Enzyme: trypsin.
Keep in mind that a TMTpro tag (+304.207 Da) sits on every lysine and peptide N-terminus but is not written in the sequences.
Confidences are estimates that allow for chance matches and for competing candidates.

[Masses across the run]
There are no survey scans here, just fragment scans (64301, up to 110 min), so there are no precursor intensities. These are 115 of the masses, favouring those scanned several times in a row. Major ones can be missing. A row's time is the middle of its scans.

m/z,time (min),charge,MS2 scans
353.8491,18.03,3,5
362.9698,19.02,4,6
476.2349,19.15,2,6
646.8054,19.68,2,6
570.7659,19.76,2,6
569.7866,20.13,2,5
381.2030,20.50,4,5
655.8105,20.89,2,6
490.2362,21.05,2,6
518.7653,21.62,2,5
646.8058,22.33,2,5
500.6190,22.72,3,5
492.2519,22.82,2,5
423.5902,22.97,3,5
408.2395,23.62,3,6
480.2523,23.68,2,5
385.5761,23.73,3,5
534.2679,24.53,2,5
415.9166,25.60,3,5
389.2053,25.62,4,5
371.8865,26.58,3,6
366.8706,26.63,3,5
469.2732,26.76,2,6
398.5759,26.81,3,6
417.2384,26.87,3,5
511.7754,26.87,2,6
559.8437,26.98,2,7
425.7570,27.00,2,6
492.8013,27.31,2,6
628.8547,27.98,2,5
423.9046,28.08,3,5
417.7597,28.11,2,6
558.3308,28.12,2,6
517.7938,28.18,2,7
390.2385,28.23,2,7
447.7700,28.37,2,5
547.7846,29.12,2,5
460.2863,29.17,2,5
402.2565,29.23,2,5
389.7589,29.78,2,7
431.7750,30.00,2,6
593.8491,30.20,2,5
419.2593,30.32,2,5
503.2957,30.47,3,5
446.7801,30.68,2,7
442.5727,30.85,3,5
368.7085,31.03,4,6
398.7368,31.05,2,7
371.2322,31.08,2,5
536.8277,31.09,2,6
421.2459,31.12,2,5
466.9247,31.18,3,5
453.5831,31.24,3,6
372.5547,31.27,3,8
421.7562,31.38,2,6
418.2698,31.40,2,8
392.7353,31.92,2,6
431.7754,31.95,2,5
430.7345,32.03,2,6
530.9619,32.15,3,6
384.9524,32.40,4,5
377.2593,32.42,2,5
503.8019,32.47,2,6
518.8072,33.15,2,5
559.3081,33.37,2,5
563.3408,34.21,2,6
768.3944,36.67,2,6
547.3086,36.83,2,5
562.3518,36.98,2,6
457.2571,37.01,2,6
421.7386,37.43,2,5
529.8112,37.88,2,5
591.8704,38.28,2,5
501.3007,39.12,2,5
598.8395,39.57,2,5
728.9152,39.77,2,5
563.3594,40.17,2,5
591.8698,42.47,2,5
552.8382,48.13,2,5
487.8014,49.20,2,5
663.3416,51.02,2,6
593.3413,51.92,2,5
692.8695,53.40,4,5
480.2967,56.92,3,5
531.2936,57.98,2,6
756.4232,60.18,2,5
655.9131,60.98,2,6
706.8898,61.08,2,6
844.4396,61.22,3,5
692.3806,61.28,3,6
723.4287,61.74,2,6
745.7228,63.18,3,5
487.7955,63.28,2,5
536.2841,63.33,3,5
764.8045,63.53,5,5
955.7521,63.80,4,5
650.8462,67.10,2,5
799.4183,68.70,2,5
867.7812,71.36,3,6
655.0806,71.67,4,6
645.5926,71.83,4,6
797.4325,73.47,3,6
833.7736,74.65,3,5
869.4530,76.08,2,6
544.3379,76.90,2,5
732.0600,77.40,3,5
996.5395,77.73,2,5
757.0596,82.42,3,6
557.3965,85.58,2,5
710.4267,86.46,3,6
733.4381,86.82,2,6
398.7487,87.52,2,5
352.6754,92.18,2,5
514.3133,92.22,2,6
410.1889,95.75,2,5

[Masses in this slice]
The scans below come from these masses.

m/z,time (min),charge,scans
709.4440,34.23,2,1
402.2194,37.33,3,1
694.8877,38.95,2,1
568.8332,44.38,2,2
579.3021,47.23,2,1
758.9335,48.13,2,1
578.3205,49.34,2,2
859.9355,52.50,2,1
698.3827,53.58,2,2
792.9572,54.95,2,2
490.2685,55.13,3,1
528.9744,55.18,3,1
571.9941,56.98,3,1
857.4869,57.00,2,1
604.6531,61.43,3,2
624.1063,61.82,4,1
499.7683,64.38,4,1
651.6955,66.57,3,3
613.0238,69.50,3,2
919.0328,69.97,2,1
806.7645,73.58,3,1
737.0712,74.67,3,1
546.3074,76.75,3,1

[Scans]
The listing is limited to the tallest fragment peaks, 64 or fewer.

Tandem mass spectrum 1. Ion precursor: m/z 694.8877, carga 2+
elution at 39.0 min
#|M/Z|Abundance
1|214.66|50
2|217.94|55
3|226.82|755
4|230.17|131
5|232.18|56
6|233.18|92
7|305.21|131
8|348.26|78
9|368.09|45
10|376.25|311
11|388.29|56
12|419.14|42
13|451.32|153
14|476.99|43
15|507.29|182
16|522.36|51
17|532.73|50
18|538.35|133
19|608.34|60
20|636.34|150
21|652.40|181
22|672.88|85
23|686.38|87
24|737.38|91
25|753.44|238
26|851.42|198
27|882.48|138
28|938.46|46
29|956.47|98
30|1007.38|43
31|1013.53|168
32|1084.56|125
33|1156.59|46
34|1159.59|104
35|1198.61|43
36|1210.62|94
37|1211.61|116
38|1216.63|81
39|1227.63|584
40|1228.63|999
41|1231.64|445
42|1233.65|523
Peptide call: AMETNSK
Confidence: 0.99
Annotated peaks: 305.21 is intact tag | 348.26 is a1+ | 376.25 is b1+ | 451.32 is y1+ | 507.29 is b2+ | 538.35 is y2+ | 608.34 is a3+ | 636.34 is b3+ | 652.40 is y3+ | 686.38 is parent-NH3++ | 737.38 is b4+ | 753.44 is y4+ | 851.42 is b5+ | 882.48 is y5+ | 938.46 is b6+ | 1013.53 is y6+

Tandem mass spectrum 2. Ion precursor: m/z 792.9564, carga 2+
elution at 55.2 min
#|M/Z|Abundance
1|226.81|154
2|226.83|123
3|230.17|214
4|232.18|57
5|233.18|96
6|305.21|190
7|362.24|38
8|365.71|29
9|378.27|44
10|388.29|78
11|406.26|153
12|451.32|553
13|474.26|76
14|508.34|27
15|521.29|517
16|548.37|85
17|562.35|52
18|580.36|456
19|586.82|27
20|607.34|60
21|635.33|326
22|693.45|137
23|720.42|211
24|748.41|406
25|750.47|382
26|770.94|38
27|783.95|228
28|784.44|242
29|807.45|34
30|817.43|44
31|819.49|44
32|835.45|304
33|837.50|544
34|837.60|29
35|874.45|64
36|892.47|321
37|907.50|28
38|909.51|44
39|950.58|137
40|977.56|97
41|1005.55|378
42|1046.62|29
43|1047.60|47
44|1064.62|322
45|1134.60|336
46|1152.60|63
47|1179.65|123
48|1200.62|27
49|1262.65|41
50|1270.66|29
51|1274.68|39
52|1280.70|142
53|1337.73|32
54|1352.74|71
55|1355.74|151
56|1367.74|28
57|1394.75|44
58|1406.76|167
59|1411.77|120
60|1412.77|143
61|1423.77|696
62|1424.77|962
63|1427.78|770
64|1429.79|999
Peptide call: TDNLSGIEK
Confidence: 0.99
Annotated peaks: 305.21 is intact tag | 378.27 is a1+ | 406.26 is b1+ | 451.32 is y1+ | 521.29 is b2+ | 562.35 is y2-H2O+ | 580.36 is y2+ | 607.34 is a3+ | 635.33 is b3+ | 693.45 is y3+ | 720.42 is a4+ | 748.41 is b4+ | 750.47 is y4+ | 783.95 is parent-H2O++ | 784.44 is parent-NH3++ | 807.45 is a5+ | 817.43 is b5-H2O+ | 819.49 is y5-H2O+ | 835.45 is b5+ | 837.50 is y5+ | 874.45 is b6-H2O+ | 892.47 is b6+ | 950.58 is y6+ | 977.56 is a7+ | 1005.55 is b7+ | 1046.62 is y7-H2O+ | 1047.60 is y7-NH3+ | 1064.62 is y7+ | 1134.60 is b8+ | 1179.65 is y8+

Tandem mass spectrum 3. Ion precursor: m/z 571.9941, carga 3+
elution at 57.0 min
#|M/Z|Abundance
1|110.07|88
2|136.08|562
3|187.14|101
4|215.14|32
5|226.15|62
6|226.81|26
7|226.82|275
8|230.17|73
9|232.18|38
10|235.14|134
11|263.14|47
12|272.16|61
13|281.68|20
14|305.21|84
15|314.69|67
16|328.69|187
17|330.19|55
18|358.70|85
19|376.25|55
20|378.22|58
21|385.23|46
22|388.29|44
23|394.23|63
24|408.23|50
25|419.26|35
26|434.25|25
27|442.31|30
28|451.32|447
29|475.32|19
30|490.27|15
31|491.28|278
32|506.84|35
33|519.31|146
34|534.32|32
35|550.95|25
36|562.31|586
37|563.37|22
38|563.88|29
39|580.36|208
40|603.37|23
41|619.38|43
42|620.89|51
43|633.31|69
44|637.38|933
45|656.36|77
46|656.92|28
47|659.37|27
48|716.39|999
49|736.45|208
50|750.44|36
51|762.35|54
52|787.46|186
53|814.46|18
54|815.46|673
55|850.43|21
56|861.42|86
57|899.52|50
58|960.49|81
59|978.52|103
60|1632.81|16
Peptide call: ADAPGVYVGEK
Confidence: 0.99
Annotated peaks: 136.08 is imm(Y) | 235.14 is internal VY-CO | 263.14 is internal VY | 281.68 is y2-H2O++ | 305.21 is intact tag | 376.25 is b1+ | 451.32 is y1+ | 491.28 is b2+ | 534.32 is a3+ | 562.31 is b3+ | 580.36 is y2+ | 619.38 is y3-H2O+ | 637.38 is y3+ | 659.37 is b4+ | 716.39 is b5+ | 736.45 is y4+ | 787.46 is a6+ | 815.46 is b6+ | 899.52 is y5+ | 978.52 is b7+

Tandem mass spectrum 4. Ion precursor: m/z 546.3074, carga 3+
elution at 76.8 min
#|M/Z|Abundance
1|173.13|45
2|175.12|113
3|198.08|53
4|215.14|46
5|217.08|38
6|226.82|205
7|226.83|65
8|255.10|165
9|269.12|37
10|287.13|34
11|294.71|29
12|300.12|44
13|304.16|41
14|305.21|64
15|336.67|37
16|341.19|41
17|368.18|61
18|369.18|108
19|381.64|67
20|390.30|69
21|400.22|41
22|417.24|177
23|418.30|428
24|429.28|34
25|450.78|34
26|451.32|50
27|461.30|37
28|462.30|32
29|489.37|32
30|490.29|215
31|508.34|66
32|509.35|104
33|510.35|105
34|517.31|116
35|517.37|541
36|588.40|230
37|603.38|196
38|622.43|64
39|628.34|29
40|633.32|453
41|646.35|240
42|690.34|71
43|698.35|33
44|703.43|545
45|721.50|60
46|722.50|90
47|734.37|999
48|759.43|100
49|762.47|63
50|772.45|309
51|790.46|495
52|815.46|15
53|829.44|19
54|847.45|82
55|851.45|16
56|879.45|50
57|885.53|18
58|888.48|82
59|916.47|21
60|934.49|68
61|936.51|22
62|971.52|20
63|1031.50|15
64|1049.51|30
Peptide call: LVADSITSQ(deam)LER
Confidence: 0.98
Annotated peaks: 175.12 is y1+ | 215.14 is internal IT | 217.08 is internal SQ(deam) | 287.13 is y2-NH3+ | 304.16 is y2+ | 305.21 is intact tag | 390.30 is a1+ | 400.22 is y3-NH3+ | 417.24 is y3+ | 418.30 is b1+ | 489.37 is a2+ | 517.37 is b2+ | 588.40 is b3+ | 633.32 is y5+ | 703.43 is b4+ | 734.37 is y6+ | 762.47 is a5+ | 772.45 is b5-H2O+ | 790.46 is b5+ | 829.44 is y7-H2O+ | 847.45 is y7+ | 885.53 is b6-H2O+ | 916.47 is y8-H2O+ | 934.49 is y8+ | 1031.50 is y9-H2O+ | 1049.51 is y9+

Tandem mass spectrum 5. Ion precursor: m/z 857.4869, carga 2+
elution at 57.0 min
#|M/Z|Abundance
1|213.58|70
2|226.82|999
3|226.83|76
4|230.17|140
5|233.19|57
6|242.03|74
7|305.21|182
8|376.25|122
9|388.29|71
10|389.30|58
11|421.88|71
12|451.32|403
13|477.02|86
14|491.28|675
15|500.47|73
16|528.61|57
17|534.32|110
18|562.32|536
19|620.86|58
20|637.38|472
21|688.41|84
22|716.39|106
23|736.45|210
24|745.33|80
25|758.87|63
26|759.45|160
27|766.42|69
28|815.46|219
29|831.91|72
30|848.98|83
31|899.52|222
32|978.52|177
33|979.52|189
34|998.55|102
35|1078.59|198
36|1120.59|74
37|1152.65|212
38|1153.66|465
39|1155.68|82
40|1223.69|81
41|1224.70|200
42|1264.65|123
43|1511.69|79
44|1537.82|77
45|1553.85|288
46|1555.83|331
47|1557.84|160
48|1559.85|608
Same neutral mass as scan 3, in a different charge state and at about the same time. Shared peaks include that scan's b3+, b5+, b6+, b7+, y1+, y3+, y4+ and y5+.
Peptide call: ADAPGVYVGEK
Confidence: 0.99
Annotated peaks: 305.21 is intact tag | 376.25 is b1+ | 451.32 is y1+ | 491.28 is b2+ | 534.32 is a3+ | 562.32 is b3+ | 637.38 is y3+ | 716.39 is b5+ | 736.45 is y4+ | 815.46 is b6+ | 848.98 is parent-NH3++ | 899.52 is y5+ | 978.52 is b7+ | 979.52 is b7+ 13C | 1152.65 is y8+ | 1223.69 is y9+

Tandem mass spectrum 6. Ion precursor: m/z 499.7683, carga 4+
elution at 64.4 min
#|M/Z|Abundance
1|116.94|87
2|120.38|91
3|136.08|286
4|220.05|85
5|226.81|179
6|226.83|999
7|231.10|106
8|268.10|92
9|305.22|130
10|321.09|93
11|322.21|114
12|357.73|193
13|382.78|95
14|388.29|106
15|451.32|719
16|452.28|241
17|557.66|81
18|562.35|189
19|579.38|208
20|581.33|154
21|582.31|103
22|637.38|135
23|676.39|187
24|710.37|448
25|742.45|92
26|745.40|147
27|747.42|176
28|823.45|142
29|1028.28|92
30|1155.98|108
Peptide call: FEELNSTEYQK
Confidence: 0.99
Annotated peaks: 136.08 is imm(Y) | 231.10 is internal TE | 305.22 is intact tag | 451.32 is y1+ | 452.28 is b1+ | 562.35 is y2-NH3+ | 579.38 is y2+ | 581.33 is b2+ | 710.37 is b3+ | 742.45 is y3+ | 823.45 is b4+

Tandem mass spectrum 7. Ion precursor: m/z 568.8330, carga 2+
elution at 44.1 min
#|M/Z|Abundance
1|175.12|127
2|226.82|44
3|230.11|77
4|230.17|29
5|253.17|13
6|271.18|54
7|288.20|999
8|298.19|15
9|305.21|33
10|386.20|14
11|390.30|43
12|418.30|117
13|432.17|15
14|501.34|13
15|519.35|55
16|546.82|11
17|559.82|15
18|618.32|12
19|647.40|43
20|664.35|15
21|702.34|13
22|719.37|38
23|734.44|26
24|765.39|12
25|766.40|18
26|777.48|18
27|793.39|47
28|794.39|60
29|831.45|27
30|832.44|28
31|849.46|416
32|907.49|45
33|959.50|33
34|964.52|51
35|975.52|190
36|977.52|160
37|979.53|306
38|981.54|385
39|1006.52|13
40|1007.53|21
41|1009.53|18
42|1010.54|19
Peptide call: LTQSDIR
Confidence: 0.98
Annotated peaks: 175.12 is y1+ | 230.11 is internal TQ | 271.18 is y2-NH3+ | 288.20 is y2+ | 305.21 is intact tag | 386.20 is y3-NH3+ | 390.30 is a1+ | 418.30 is b1+ | 432.17 is internal TQSD | 501.34 is b2-H2O+ | 519.35 is b2+ | 559.82 is parent-H2O++ | 618.32 is y5+ | 647.40 is b3+ | 702.34 is y6-NH3+ | 719.37 is y6+ | 734.44 is b4+ | 831.45 is b5-H2O+ | 832.44 is b5-NH3+ | 849.46 is b5+

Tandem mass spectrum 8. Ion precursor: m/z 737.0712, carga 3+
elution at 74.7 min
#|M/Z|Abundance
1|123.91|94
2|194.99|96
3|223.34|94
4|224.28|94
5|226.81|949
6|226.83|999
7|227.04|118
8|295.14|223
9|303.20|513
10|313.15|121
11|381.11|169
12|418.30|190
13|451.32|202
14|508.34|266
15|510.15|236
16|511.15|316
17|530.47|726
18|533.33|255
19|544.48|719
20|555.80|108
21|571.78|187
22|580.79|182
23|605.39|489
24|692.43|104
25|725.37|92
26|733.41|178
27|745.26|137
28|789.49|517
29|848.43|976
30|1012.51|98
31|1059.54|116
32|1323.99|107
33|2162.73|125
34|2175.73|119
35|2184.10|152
Peptide call: IN(deam)AEDPNTFLPSPGK
Confidence: 0.99
Annotated peaks: 295.14 is internal PNT-H2O | 303.20 is y3++ | 313.15 is internal PNT | 418.30 is b1+ | 451.32 is y1+ | 508.34 is y2+ | 533.33 is b2+ | 605.39 is y3+ | 692.43 is y4+ | 733.41 is b4+ | 789.49 is y5+ | 848.43 is b5+ | 1059.54 is b7+

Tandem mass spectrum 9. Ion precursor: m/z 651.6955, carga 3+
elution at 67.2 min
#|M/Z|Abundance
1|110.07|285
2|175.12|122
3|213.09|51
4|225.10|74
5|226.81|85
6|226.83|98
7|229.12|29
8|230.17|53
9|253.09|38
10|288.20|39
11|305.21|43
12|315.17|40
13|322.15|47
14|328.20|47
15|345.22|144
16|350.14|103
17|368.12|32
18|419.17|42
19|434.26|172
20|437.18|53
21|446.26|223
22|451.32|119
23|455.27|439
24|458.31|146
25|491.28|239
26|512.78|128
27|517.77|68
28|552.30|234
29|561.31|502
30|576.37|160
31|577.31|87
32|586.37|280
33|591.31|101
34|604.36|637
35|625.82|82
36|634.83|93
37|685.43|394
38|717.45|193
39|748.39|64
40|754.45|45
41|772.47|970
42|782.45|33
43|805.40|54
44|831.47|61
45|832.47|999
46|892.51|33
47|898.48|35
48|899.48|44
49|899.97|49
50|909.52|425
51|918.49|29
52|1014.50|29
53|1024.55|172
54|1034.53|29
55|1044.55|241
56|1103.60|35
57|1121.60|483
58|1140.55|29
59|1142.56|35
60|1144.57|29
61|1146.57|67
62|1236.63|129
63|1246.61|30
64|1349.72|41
Peptide call: EGLIDPN(deam)HSVQIGIR
Confidence: 0.99
Annotated peaks: 110.07 is imm(H) | 175.12 is y1+ | 213.09 is internal DP | 225.10 is internal HS | 229.12 is internal ID | 253.09 is internal N(deam)H | 288.20 is y2+ | 305.21 is intact tag | 315.17 is internal SVQ | 328.20 is y3-NH3+ | 345.22 is y3+ | 350.14 is internal PN(deam)H | 434.26 is b1+ | 437.18 is internal PN(deam)HS | 446.26 is y8-H2O++ | 455.27 is y8++ | 458.31 is y4+ | 491.28 is b2+ | 512.78 is y9++ | 552.30 is y10-H2O++ | 561.31 is y10++ | 576.37 is a3+ | 586.37 is y5+ | 591.31 is b8++ | 604.36 is b3+ | 625.82 is b9-H2O++ | 634.83 is b9++ | 685.43 is y6+ | 717.45 is b4+ | 748.39 is b11++ | 754.45 is y7-H2O+ | 772.47 is y7+ | 832.47 is b5+ | 909.52 is y8+ | 1024.55 is y9+ | 1044.55 is b7+ | 1103.60 is y10-H2O+ | 1121.60 is y10+ | 1236.63 is y11+ | 1349.72 is y12+

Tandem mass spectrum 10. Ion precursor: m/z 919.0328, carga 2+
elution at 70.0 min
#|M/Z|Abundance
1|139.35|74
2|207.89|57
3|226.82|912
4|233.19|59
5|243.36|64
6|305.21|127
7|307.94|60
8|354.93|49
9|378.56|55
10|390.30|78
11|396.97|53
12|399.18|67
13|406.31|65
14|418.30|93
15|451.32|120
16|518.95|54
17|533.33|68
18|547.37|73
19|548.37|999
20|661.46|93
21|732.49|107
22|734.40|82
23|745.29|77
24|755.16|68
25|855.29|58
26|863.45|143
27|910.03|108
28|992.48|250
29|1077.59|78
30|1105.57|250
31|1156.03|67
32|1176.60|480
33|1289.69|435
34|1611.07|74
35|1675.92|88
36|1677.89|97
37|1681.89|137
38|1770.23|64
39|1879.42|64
Peptide call: IN(deam)SNEELALPK
Confidence: 0.95
Annotated peaks: 305.21 is intact tag | 390.30 is a1+ | 418.30 is b1+ | 451.32 is y1+ | 533.33 is b2+ | 548.37 is y2+ | 661.46 is y3+ | 732.49 is y4+ | 734.40 is b4+ | 863.45 is b5+ | 910.03 is parent-H2O++ | 992.48 is b6+ | 1105.57 is b7+ | 1176.60 is b8+ | 1289.69 is b9+

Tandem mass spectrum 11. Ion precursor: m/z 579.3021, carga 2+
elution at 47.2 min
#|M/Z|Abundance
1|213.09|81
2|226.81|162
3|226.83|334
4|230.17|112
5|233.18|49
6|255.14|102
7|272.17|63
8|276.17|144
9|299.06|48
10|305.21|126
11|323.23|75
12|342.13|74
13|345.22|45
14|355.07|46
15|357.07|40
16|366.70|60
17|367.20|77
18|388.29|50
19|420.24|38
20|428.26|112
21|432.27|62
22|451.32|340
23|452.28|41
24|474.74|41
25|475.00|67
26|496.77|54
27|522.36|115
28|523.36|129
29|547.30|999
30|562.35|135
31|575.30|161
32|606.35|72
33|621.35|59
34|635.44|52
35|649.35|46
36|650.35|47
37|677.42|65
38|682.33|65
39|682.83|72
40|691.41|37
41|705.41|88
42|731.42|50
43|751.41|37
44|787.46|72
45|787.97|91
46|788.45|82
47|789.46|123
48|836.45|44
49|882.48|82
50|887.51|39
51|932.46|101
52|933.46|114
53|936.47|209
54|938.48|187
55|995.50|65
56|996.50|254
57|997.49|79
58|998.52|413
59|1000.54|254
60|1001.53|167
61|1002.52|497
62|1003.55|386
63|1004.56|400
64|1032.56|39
Peptide call: unknown

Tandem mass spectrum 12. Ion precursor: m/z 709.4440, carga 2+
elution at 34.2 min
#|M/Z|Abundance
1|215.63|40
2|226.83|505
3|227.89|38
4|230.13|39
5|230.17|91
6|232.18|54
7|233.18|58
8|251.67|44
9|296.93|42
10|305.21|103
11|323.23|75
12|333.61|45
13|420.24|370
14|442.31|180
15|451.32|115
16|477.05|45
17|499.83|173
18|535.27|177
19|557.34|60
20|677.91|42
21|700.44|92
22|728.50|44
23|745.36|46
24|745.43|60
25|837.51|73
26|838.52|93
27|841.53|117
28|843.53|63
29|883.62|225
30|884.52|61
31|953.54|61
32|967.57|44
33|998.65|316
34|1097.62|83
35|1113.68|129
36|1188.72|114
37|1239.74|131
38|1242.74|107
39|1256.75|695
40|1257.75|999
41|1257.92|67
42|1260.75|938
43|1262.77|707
Peptide call: no peptide assigned

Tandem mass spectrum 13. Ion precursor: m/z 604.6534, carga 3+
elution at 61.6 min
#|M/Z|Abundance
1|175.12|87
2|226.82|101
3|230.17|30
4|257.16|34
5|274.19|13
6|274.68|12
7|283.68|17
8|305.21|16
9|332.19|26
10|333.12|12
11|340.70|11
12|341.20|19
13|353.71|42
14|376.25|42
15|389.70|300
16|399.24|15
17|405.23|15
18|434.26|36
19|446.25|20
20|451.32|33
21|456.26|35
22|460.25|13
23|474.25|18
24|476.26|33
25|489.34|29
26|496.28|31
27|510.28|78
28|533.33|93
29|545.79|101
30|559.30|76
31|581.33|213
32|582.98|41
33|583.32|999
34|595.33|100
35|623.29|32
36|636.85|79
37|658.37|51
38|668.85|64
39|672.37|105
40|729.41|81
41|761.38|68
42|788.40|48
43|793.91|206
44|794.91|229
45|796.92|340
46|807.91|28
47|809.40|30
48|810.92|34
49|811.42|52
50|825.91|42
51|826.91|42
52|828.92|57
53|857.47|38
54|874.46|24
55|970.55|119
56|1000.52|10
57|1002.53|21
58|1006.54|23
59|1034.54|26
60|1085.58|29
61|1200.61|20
Peptide call: SRDDLQAVM(ox)AMVR
Confidence: 0.99
Annotated peaks: 175.12 is y1+ | 257.16 is y2-NH3+ | 274.19 is y2+ | 274.68 is b2++ | 305.21 is intact tag | 332.19 is b3++ | 389.70 is b4++ | 405.23 is y3+ | 446.25 is b5++ | 476.26 is y4+ | 510.28 is b6++ | 545.79 is b7++ | 559.30 is y5-CH4SO+ | 583.32 is parent-CH4SO+++ | 595.33 is b8++ | 658.37 is y6-CH4SO+ | 668.85 is b9++ | 729.41 is y7-CH4SO+ | 761.38 is b4-NH3+ | 857.47 is y8-CH4SO+ | 874.46 is b5-NH3+ | 970.55 is y9-CH4SO+ | 1002.53 is b6-NH3+ | 1034.54 is y9+ | 1085.58 is y10-CH4SO+ | 1200.61 is y11-CH4SO+

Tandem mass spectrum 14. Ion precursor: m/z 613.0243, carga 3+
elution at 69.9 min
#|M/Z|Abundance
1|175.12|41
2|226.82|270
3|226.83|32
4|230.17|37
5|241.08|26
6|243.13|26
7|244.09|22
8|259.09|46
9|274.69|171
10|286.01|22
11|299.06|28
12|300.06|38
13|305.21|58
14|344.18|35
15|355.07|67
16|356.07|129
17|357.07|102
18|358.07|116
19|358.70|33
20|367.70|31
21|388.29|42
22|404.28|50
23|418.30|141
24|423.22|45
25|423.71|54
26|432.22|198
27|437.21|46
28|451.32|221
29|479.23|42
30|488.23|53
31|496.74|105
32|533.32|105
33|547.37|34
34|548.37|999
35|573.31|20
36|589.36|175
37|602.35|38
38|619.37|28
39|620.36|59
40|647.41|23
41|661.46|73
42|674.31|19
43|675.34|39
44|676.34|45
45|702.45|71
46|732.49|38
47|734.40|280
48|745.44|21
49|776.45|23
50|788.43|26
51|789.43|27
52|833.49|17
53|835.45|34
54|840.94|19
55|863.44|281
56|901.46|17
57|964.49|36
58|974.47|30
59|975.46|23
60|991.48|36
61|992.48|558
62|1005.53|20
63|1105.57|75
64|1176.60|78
Same neutral mass as scan 10, in a different charge state and at about the same time. Shared peaks include scan 10's b5+, b6+, b7+, b8+, y1+, y2+, y3+ and y4+.
Peptide call: IN(deam)SNEELALPK
Confidence: 0.98
Annotated peaks: 241.08 is internal EE-H2O | 243.13 is internal EL | 244.09 is internal NE | 259.09 is internal EE | 274.69 is y2++ | 305.21 is intact tag | 418.30 is b1+ | 451.32 is y1+ | 533.32 is b2+ | 548.37 is y2+ | 602.35 is b3-H2O+ | 620.36 is b3+ | 661.46 is y3+ | 732.49 is y4+ | 734.40 is b4+ | 835.45 is a5+ | 863.44 is b5+ | 964.49 is a6+ | 974.47 is b6-H2O+ | 975.46 is b6-NH3+ | 992.48 is b6+ | 1105.57 is b7+ | 1176.60 is b8+

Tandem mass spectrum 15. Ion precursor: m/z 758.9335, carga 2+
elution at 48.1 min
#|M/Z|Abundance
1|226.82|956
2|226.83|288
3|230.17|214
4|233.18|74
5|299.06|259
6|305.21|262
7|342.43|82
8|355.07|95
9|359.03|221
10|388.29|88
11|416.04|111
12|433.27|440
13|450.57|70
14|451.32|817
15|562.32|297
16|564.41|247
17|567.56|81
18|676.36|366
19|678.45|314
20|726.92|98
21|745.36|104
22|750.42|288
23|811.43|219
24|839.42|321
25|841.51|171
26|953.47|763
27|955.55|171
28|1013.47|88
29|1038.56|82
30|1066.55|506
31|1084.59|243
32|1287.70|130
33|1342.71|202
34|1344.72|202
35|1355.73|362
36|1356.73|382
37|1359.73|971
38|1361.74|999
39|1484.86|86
Peptide call: QENYNIK
Confidence: 0.99
Annotated peaks: 305.21 is intact tag | 433.27 is b1+ | 451.32 is y1+ | 562.32 is b2+ | 564.41 is y2+ | 676.36 is b3+ | 678.45 is y3+ | 750.42 is parent-NH3++ | 811.43 is a4+ | 839.42 is b4+ | 841.51 is y4+ | 953.47 is b5+ | 955.55 is y5+ | 1066.55 is b6+ | 1084.59 is y6+

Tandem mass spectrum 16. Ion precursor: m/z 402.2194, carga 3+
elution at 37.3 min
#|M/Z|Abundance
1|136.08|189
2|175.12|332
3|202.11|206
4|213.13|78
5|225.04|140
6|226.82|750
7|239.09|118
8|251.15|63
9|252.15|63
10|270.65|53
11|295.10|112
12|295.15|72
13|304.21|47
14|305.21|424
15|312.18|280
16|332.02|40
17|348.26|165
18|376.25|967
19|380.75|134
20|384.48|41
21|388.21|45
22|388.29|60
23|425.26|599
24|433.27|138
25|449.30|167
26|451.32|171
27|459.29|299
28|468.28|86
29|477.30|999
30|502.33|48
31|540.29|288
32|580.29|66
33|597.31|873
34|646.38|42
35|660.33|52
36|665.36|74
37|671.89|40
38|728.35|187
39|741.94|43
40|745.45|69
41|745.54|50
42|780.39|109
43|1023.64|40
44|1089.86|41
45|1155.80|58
Peptide call: ATMGDLHR
Confidence: 0.99
Annotated peaks: 175.12 is y1+ | 213.13 is y3++ | 251.15 is internal LH | 270.65 is y4++ | 295.15 is y2-NH3+ | 305.21 is intact tag | 312.18 is y2+ | 348.26 is a1+ | 376.25 is b1+ | 425.26 is y3+ | 449.30 is a2+ | 459.29 is b2-H2O+ | 477.30 is b2+ | 540.29 is y4+ | 580.29 is y5-NH3+ | 597.31 is y5+ | 665.36 is b4+ | 728.35 is y6+ | 780.39 is b5+

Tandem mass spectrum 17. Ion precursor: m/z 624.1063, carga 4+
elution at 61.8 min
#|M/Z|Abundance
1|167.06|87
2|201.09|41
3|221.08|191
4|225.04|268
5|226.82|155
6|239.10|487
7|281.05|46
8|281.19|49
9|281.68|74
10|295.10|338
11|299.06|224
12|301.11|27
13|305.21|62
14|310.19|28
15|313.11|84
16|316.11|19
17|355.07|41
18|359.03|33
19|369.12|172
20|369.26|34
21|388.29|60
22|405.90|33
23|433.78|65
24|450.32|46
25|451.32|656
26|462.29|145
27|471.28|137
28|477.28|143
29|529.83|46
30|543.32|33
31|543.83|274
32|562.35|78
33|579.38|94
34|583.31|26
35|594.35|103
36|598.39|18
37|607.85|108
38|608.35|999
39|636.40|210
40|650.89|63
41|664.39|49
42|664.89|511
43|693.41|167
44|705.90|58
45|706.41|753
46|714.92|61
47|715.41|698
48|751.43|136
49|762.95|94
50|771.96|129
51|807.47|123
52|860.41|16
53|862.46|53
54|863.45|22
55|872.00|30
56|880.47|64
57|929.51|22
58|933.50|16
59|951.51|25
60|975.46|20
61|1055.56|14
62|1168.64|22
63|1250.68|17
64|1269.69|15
Peptide call: KEGYEITLAEDGQK
Confidence: 0.99
Annotated peaks: 201.09 is internal AE | 281.68 is y2-NH3++ | 301.11 is internal DGQ | 305.21 is intact tag | 310.19 is y3-NH3++ | 316.11 is internal AED | 369.26 is b1++ | 433.78 is b2++ | 451.32 is y1+ | 462.29 is b3++ | 543.83 is b4++ | 562.35 is y2-NH3+ | 579.38 is y2+ | 608.35 is b5++ | 636.40 is y3+ | 664.89 is b6++ | 706.41 is b7-H2O++ | 715.41 is b7++ | 751.43 is y4+ | 762.95 is b8-H2O++ | 771.96 is b8++ | 807.47 is b9++ | 862.46 is y5-H2O+ | 863.45 is y5-NH3+ | 872.00 is b10++ | 880.47 is y5+ | 929.51 is b11++ | 933.50 is y6-H2O+ | 951.51 is y6+

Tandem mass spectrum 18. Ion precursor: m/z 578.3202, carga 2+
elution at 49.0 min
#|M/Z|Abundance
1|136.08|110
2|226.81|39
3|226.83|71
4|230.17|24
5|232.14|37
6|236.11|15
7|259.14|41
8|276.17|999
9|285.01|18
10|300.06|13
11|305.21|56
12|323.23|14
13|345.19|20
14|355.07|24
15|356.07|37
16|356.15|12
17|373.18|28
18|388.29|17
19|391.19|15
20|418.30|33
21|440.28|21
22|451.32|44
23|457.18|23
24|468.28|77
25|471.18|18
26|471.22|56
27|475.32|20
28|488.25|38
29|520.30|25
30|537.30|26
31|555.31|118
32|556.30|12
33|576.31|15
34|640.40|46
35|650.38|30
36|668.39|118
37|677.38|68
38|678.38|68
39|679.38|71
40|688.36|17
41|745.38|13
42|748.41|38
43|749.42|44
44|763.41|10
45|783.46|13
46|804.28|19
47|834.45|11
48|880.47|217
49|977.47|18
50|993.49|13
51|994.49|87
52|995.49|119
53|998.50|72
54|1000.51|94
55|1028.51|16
Peptide call: YSLPN(deam)TR
Confidence: 0.98
Annotated peaks: 136.08 is imm(Y) | 259.14 is y2-NH3+ | 276.17 is y2+ | 305.21 is intact tag | 373.18 is y3-H2O+ | 391.19 is y3+ | 440.28 is a1+ | 468.28 is b1+ | 471.22 is y4-NH3+ | 488.25 is y4+ | 537.30 is b2-H2O+ | 555.31 is b2+ | 640.40 is a3+ | 650.38 is b3-H2O+ | 668.39 is b3+ | 688.36 is y6+ | 880.47 is b5+

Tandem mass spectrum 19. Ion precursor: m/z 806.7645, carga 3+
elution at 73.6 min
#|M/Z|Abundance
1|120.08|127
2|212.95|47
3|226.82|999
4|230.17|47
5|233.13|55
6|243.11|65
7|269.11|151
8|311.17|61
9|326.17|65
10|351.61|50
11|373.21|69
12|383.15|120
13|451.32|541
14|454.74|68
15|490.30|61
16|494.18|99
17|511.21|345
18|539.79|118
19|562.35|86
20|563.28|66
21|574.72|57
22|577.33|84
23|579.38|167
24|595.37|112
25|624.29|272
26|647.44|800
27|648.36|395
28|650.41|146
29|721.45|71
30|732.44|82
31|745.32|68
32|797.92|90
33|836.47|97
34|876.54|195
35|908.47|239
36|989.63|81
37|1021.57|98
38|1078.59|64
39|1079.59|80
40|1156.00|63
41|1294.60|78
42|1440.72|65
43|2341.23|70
Peptide call: NASAPYIGFEEVDAAQK
Confidence: 0.99
Annotated peaks: 120.08 is imm(F) | 451.32 is y1+ | 490.30 is b2+ | 562.35 is y2-NH3+ | 577.33 is b3+ | 579.38 is y2+ | 648.36 is b4+ | 650.41 is y3+ | 721.45 is y4+ | 836.47 is y5+ | 908.47 is b6+ | 1021.57 is b7+ | 1078.59 is b8+ | 1079.59 is b8+ 13C

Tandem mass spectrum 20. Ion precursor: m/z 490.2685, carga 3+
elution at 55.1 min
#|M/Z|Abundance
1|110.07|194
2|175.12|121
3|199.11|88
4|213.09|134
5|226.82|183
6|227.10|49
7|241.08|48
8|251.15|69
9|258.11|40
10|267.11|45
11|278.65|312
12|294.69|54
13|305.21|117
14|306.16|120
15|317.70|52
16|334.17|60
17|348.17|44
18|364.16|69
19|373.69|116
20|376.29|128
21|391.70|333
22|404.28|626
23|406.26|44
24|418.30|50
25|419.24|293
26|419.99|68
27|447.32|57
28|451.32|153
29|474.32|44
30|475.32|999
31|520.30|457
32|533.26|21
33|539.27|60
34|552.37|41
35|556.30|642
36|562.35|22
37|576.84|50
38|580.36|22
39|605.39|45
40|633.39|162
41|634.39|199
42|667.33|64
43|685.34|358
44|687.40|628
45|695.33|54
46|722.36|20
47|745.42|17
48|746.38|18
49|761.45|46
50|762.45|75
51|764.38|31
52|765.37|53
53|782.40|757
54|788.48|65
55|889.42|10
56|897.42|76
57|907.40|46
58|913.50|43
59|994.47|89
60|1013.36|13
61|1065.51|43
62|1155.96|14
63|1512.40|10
Peptide call: VAPDPEHLMR
Confidence: 0.99
Annotated peaks: 110.07 is imm(H) | 175.12 is y1+ | 199.11 is internal PE-CO | 213.09 is internal PD | 227.10 is internal PE | 251.15 is internal HL | 267.11 is internal EH | 278.65 is y4++ | 305.21 is intact tag | 306.16 is y2+ | 334.17 is y5-H2O++ | 364.16 is internal PEH | 376.29 is a1+ | 391.70 is y6++ | 404.28 is b1+ | 419.24 is y3+ | 447.32 is a2+ | 475.32 is b2+ | 533.26 is y9++ | 539.27 is y4-NH3+ | 556.30 is y4+ | 667.33 is y5-H2O+ | 685.34 is y5+ | 687.40 is b4+ | 764.38 is y6-H2O+ | 765.37 is y6-NH3+ | 782.40 is y6+ | 897.42 is y7+ | 913.50 is b6+ | 994.47 is y8+ | 1065.51 is y9+

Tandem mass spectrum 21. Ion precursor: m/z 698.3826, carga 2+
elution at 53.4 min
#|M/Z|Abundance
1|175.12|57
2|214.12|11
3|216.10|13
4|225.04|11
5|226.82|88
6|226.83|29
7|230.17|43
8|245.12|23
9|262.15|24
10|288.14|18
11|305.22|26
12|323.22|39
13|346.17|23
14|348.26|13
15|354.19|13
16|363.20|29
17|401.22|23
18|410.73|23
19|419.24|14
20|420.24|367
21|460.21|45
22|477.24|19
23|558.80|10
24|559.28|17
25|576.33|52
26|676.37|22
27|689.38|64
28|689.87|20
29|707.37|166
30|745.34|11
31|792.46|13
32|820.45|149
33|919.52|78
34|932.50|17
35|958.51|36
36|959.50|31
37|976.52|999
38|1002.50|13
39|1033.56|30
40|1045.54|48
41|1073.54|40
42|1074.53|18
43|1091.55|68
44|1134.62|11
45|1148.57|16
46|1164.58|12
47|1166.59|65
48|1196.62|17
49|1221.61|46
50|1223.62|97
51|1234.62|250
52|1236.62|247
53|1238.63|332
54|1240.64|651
Peptide call: N(deam)GVMIVNTSR
Confidence: 0.99
Annotated peaks: 175.12 is y1+ | 214.12 is internal VN | 216.10 is internal NT | 245.12 is y2-NH3+ | 262.15 is y2+ | 288.14 is internal GVM | 305.22 is intact tag | 346.17 is y3-NH3+ | 363.20 is y3+ | 401.22 is internal GVMI | 420.24 is b1+ | 460.21 is y4-NH3+ | 477.24 is y4+ | 559.28 is y5-NH3+ | 576.33 is b3+ | 689.87 is parent-NH3++ | 707.37 is b4+ | 792.46 is a5+ | 820.45 is b5+ | 919.52 is b6+ | 958.51 is y9-H2O+ | 959.50 is y9-NH3+ | 976.52 is y9+ | 1033.56 is b7+ | 1134.62 is b8+

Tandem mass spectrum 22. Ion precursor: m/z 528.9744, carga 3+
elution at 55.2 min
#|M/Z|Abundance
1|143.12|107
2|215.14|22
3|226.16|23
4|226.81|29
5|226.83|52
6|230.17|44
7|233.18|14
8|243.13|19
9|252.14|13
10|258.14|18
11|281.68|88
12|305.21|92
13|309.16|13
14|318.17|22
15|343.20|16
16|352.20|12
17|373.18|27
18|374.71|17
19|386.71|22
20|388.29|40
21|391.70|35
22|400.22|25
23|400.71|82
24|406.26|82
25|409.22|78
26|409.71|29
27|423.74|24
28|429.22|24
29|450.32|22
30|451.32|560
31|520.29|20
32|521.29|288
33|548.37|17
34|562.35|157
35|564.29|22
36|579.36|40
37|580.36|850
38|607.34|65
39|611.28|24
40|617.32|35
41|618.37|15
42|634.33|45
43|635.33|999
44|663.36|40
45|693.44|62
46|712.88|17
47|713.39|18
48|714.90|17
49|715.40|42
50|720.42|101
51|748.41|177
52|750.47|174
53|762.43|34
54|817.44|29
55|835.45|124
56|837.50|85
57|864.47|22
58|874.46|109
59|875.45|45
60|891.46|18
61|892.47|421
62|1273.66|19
Same neutral mass as scan 2, at another charge and at about the same time. The peaks in common include that scan's b4+, b5+, b6+, y1+, y2+, y3+, y4+ and y5+.
Peptide call: TDNLSGIEK
Confidence: 0.99
Annotated peaks: 215.14 is internal IE-CO | 226.16 is y1++ | 243.13 is internal IE | 258.14 is internal LSG | 281.68 is y2-H2O++ | 305.21 is intact tag | 406.26 is b1+ | 451.32 is y1+ | 521.29 is b2+ | 562.35 is y2-H2O+ | 580.36 is y2+ | 607.34 is a3+ | 617.32 is b3-H2O+ | 635.33 is b3+ | 693.44 is y3+ | 720.42 is a4+ | 748.41 is b4+ | 750.47 is y4+ | 817.44 is b5-H2O+ | 835.45 is b5+ | 837.50 is y5+ | 864.47 is a6+ | 874.46 is b6-H2O+ | 875.45 is b6-NH3+ | 892.47 is b6+

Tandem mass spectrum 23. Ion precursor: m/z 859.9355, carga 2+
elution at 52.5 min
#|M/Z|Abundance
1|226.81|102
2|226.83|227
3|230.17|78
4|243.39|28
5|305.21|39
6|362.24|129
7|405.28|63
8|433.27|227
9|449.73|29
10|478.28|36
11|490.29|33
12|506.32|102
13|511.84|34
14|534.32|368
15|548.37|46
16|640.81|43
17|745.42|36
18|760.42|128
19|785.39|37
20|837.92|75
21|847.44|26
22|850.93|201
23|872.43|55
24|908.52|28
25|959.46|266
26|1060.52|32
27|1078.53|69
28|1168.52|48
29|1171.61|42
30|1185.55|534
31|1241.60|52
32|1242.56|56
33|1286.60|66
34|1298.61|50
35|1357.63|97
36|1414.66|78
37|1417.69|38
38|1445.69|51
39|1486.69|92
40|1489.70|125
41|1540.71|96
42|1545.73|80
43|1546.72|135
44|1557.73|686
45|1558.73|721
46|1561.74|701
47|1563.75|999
Peptide call: GATPESSGSYGFVR
Confidence: 0.99
Annotated peaks: 305.21 is intact tag | 362.24 is b1+ | 405.28 is a2+ | 433.27 is b2+ | 478.28 is y4+ | 506.32 is a3+ | 534.32 is b3+ | 760.42 is b5+ | 785.39 is y7+ | 847.44 is b6+ | 850.93 is parent-H2O++ | 872.43 is y8+ | 959.46 is y9+ | 1060.52 is b9-H2O+ | 1078.53 is b9+ | 1168.52 is y11-NH3+ | 1185.55 is y11+ | 1241.60 is b10+ | 1286.60 is y12+ | 1298.61 is b11+ | 1357.63 is y13+ | 1417.69 is a12+ | 1445.69 is b12+

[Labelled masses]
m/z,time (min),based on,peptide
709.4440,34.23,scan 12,unassigned
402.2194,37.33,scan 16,ATMGDLHR
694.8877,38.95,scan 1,AMETNSK
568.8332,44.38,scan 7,LTQSDIR
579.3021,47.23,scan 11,unassigned
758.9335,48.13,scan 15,QENYNIK
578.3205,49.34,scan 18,YSLPN(deam)TR
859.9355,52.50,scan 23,GATPESSGSYGFVR
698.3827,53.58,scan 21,N(deam)GVMIVNTSR
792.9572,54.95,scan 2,TDNLSGIEK
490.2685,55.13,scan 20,VAPDPEHLMR
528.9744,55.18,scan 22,TDNLSGIEK
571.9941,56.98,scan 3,ADAPGVYVGEK
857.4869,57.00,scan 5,ADAPGVYVGEK
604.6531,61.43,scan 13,SRDDLQAVM(ox)AMVR
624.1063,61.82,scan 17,KEGYEITLAEDGQK
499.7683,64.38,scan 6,FEELNSTEYQK
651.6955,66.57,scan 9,EGLIDPN(deam)HSVQIGIR
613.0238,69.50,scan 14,IN(deam)SNEELALPK
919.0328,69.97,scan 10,IN(deam)SNEELALPK
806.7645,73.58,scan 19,NASAPYIGFEEVDAAQK
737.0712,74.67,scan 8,IN(deam)AEDPNTFLPSPGK
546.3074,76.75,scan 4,LVADSITSQ(deam)LER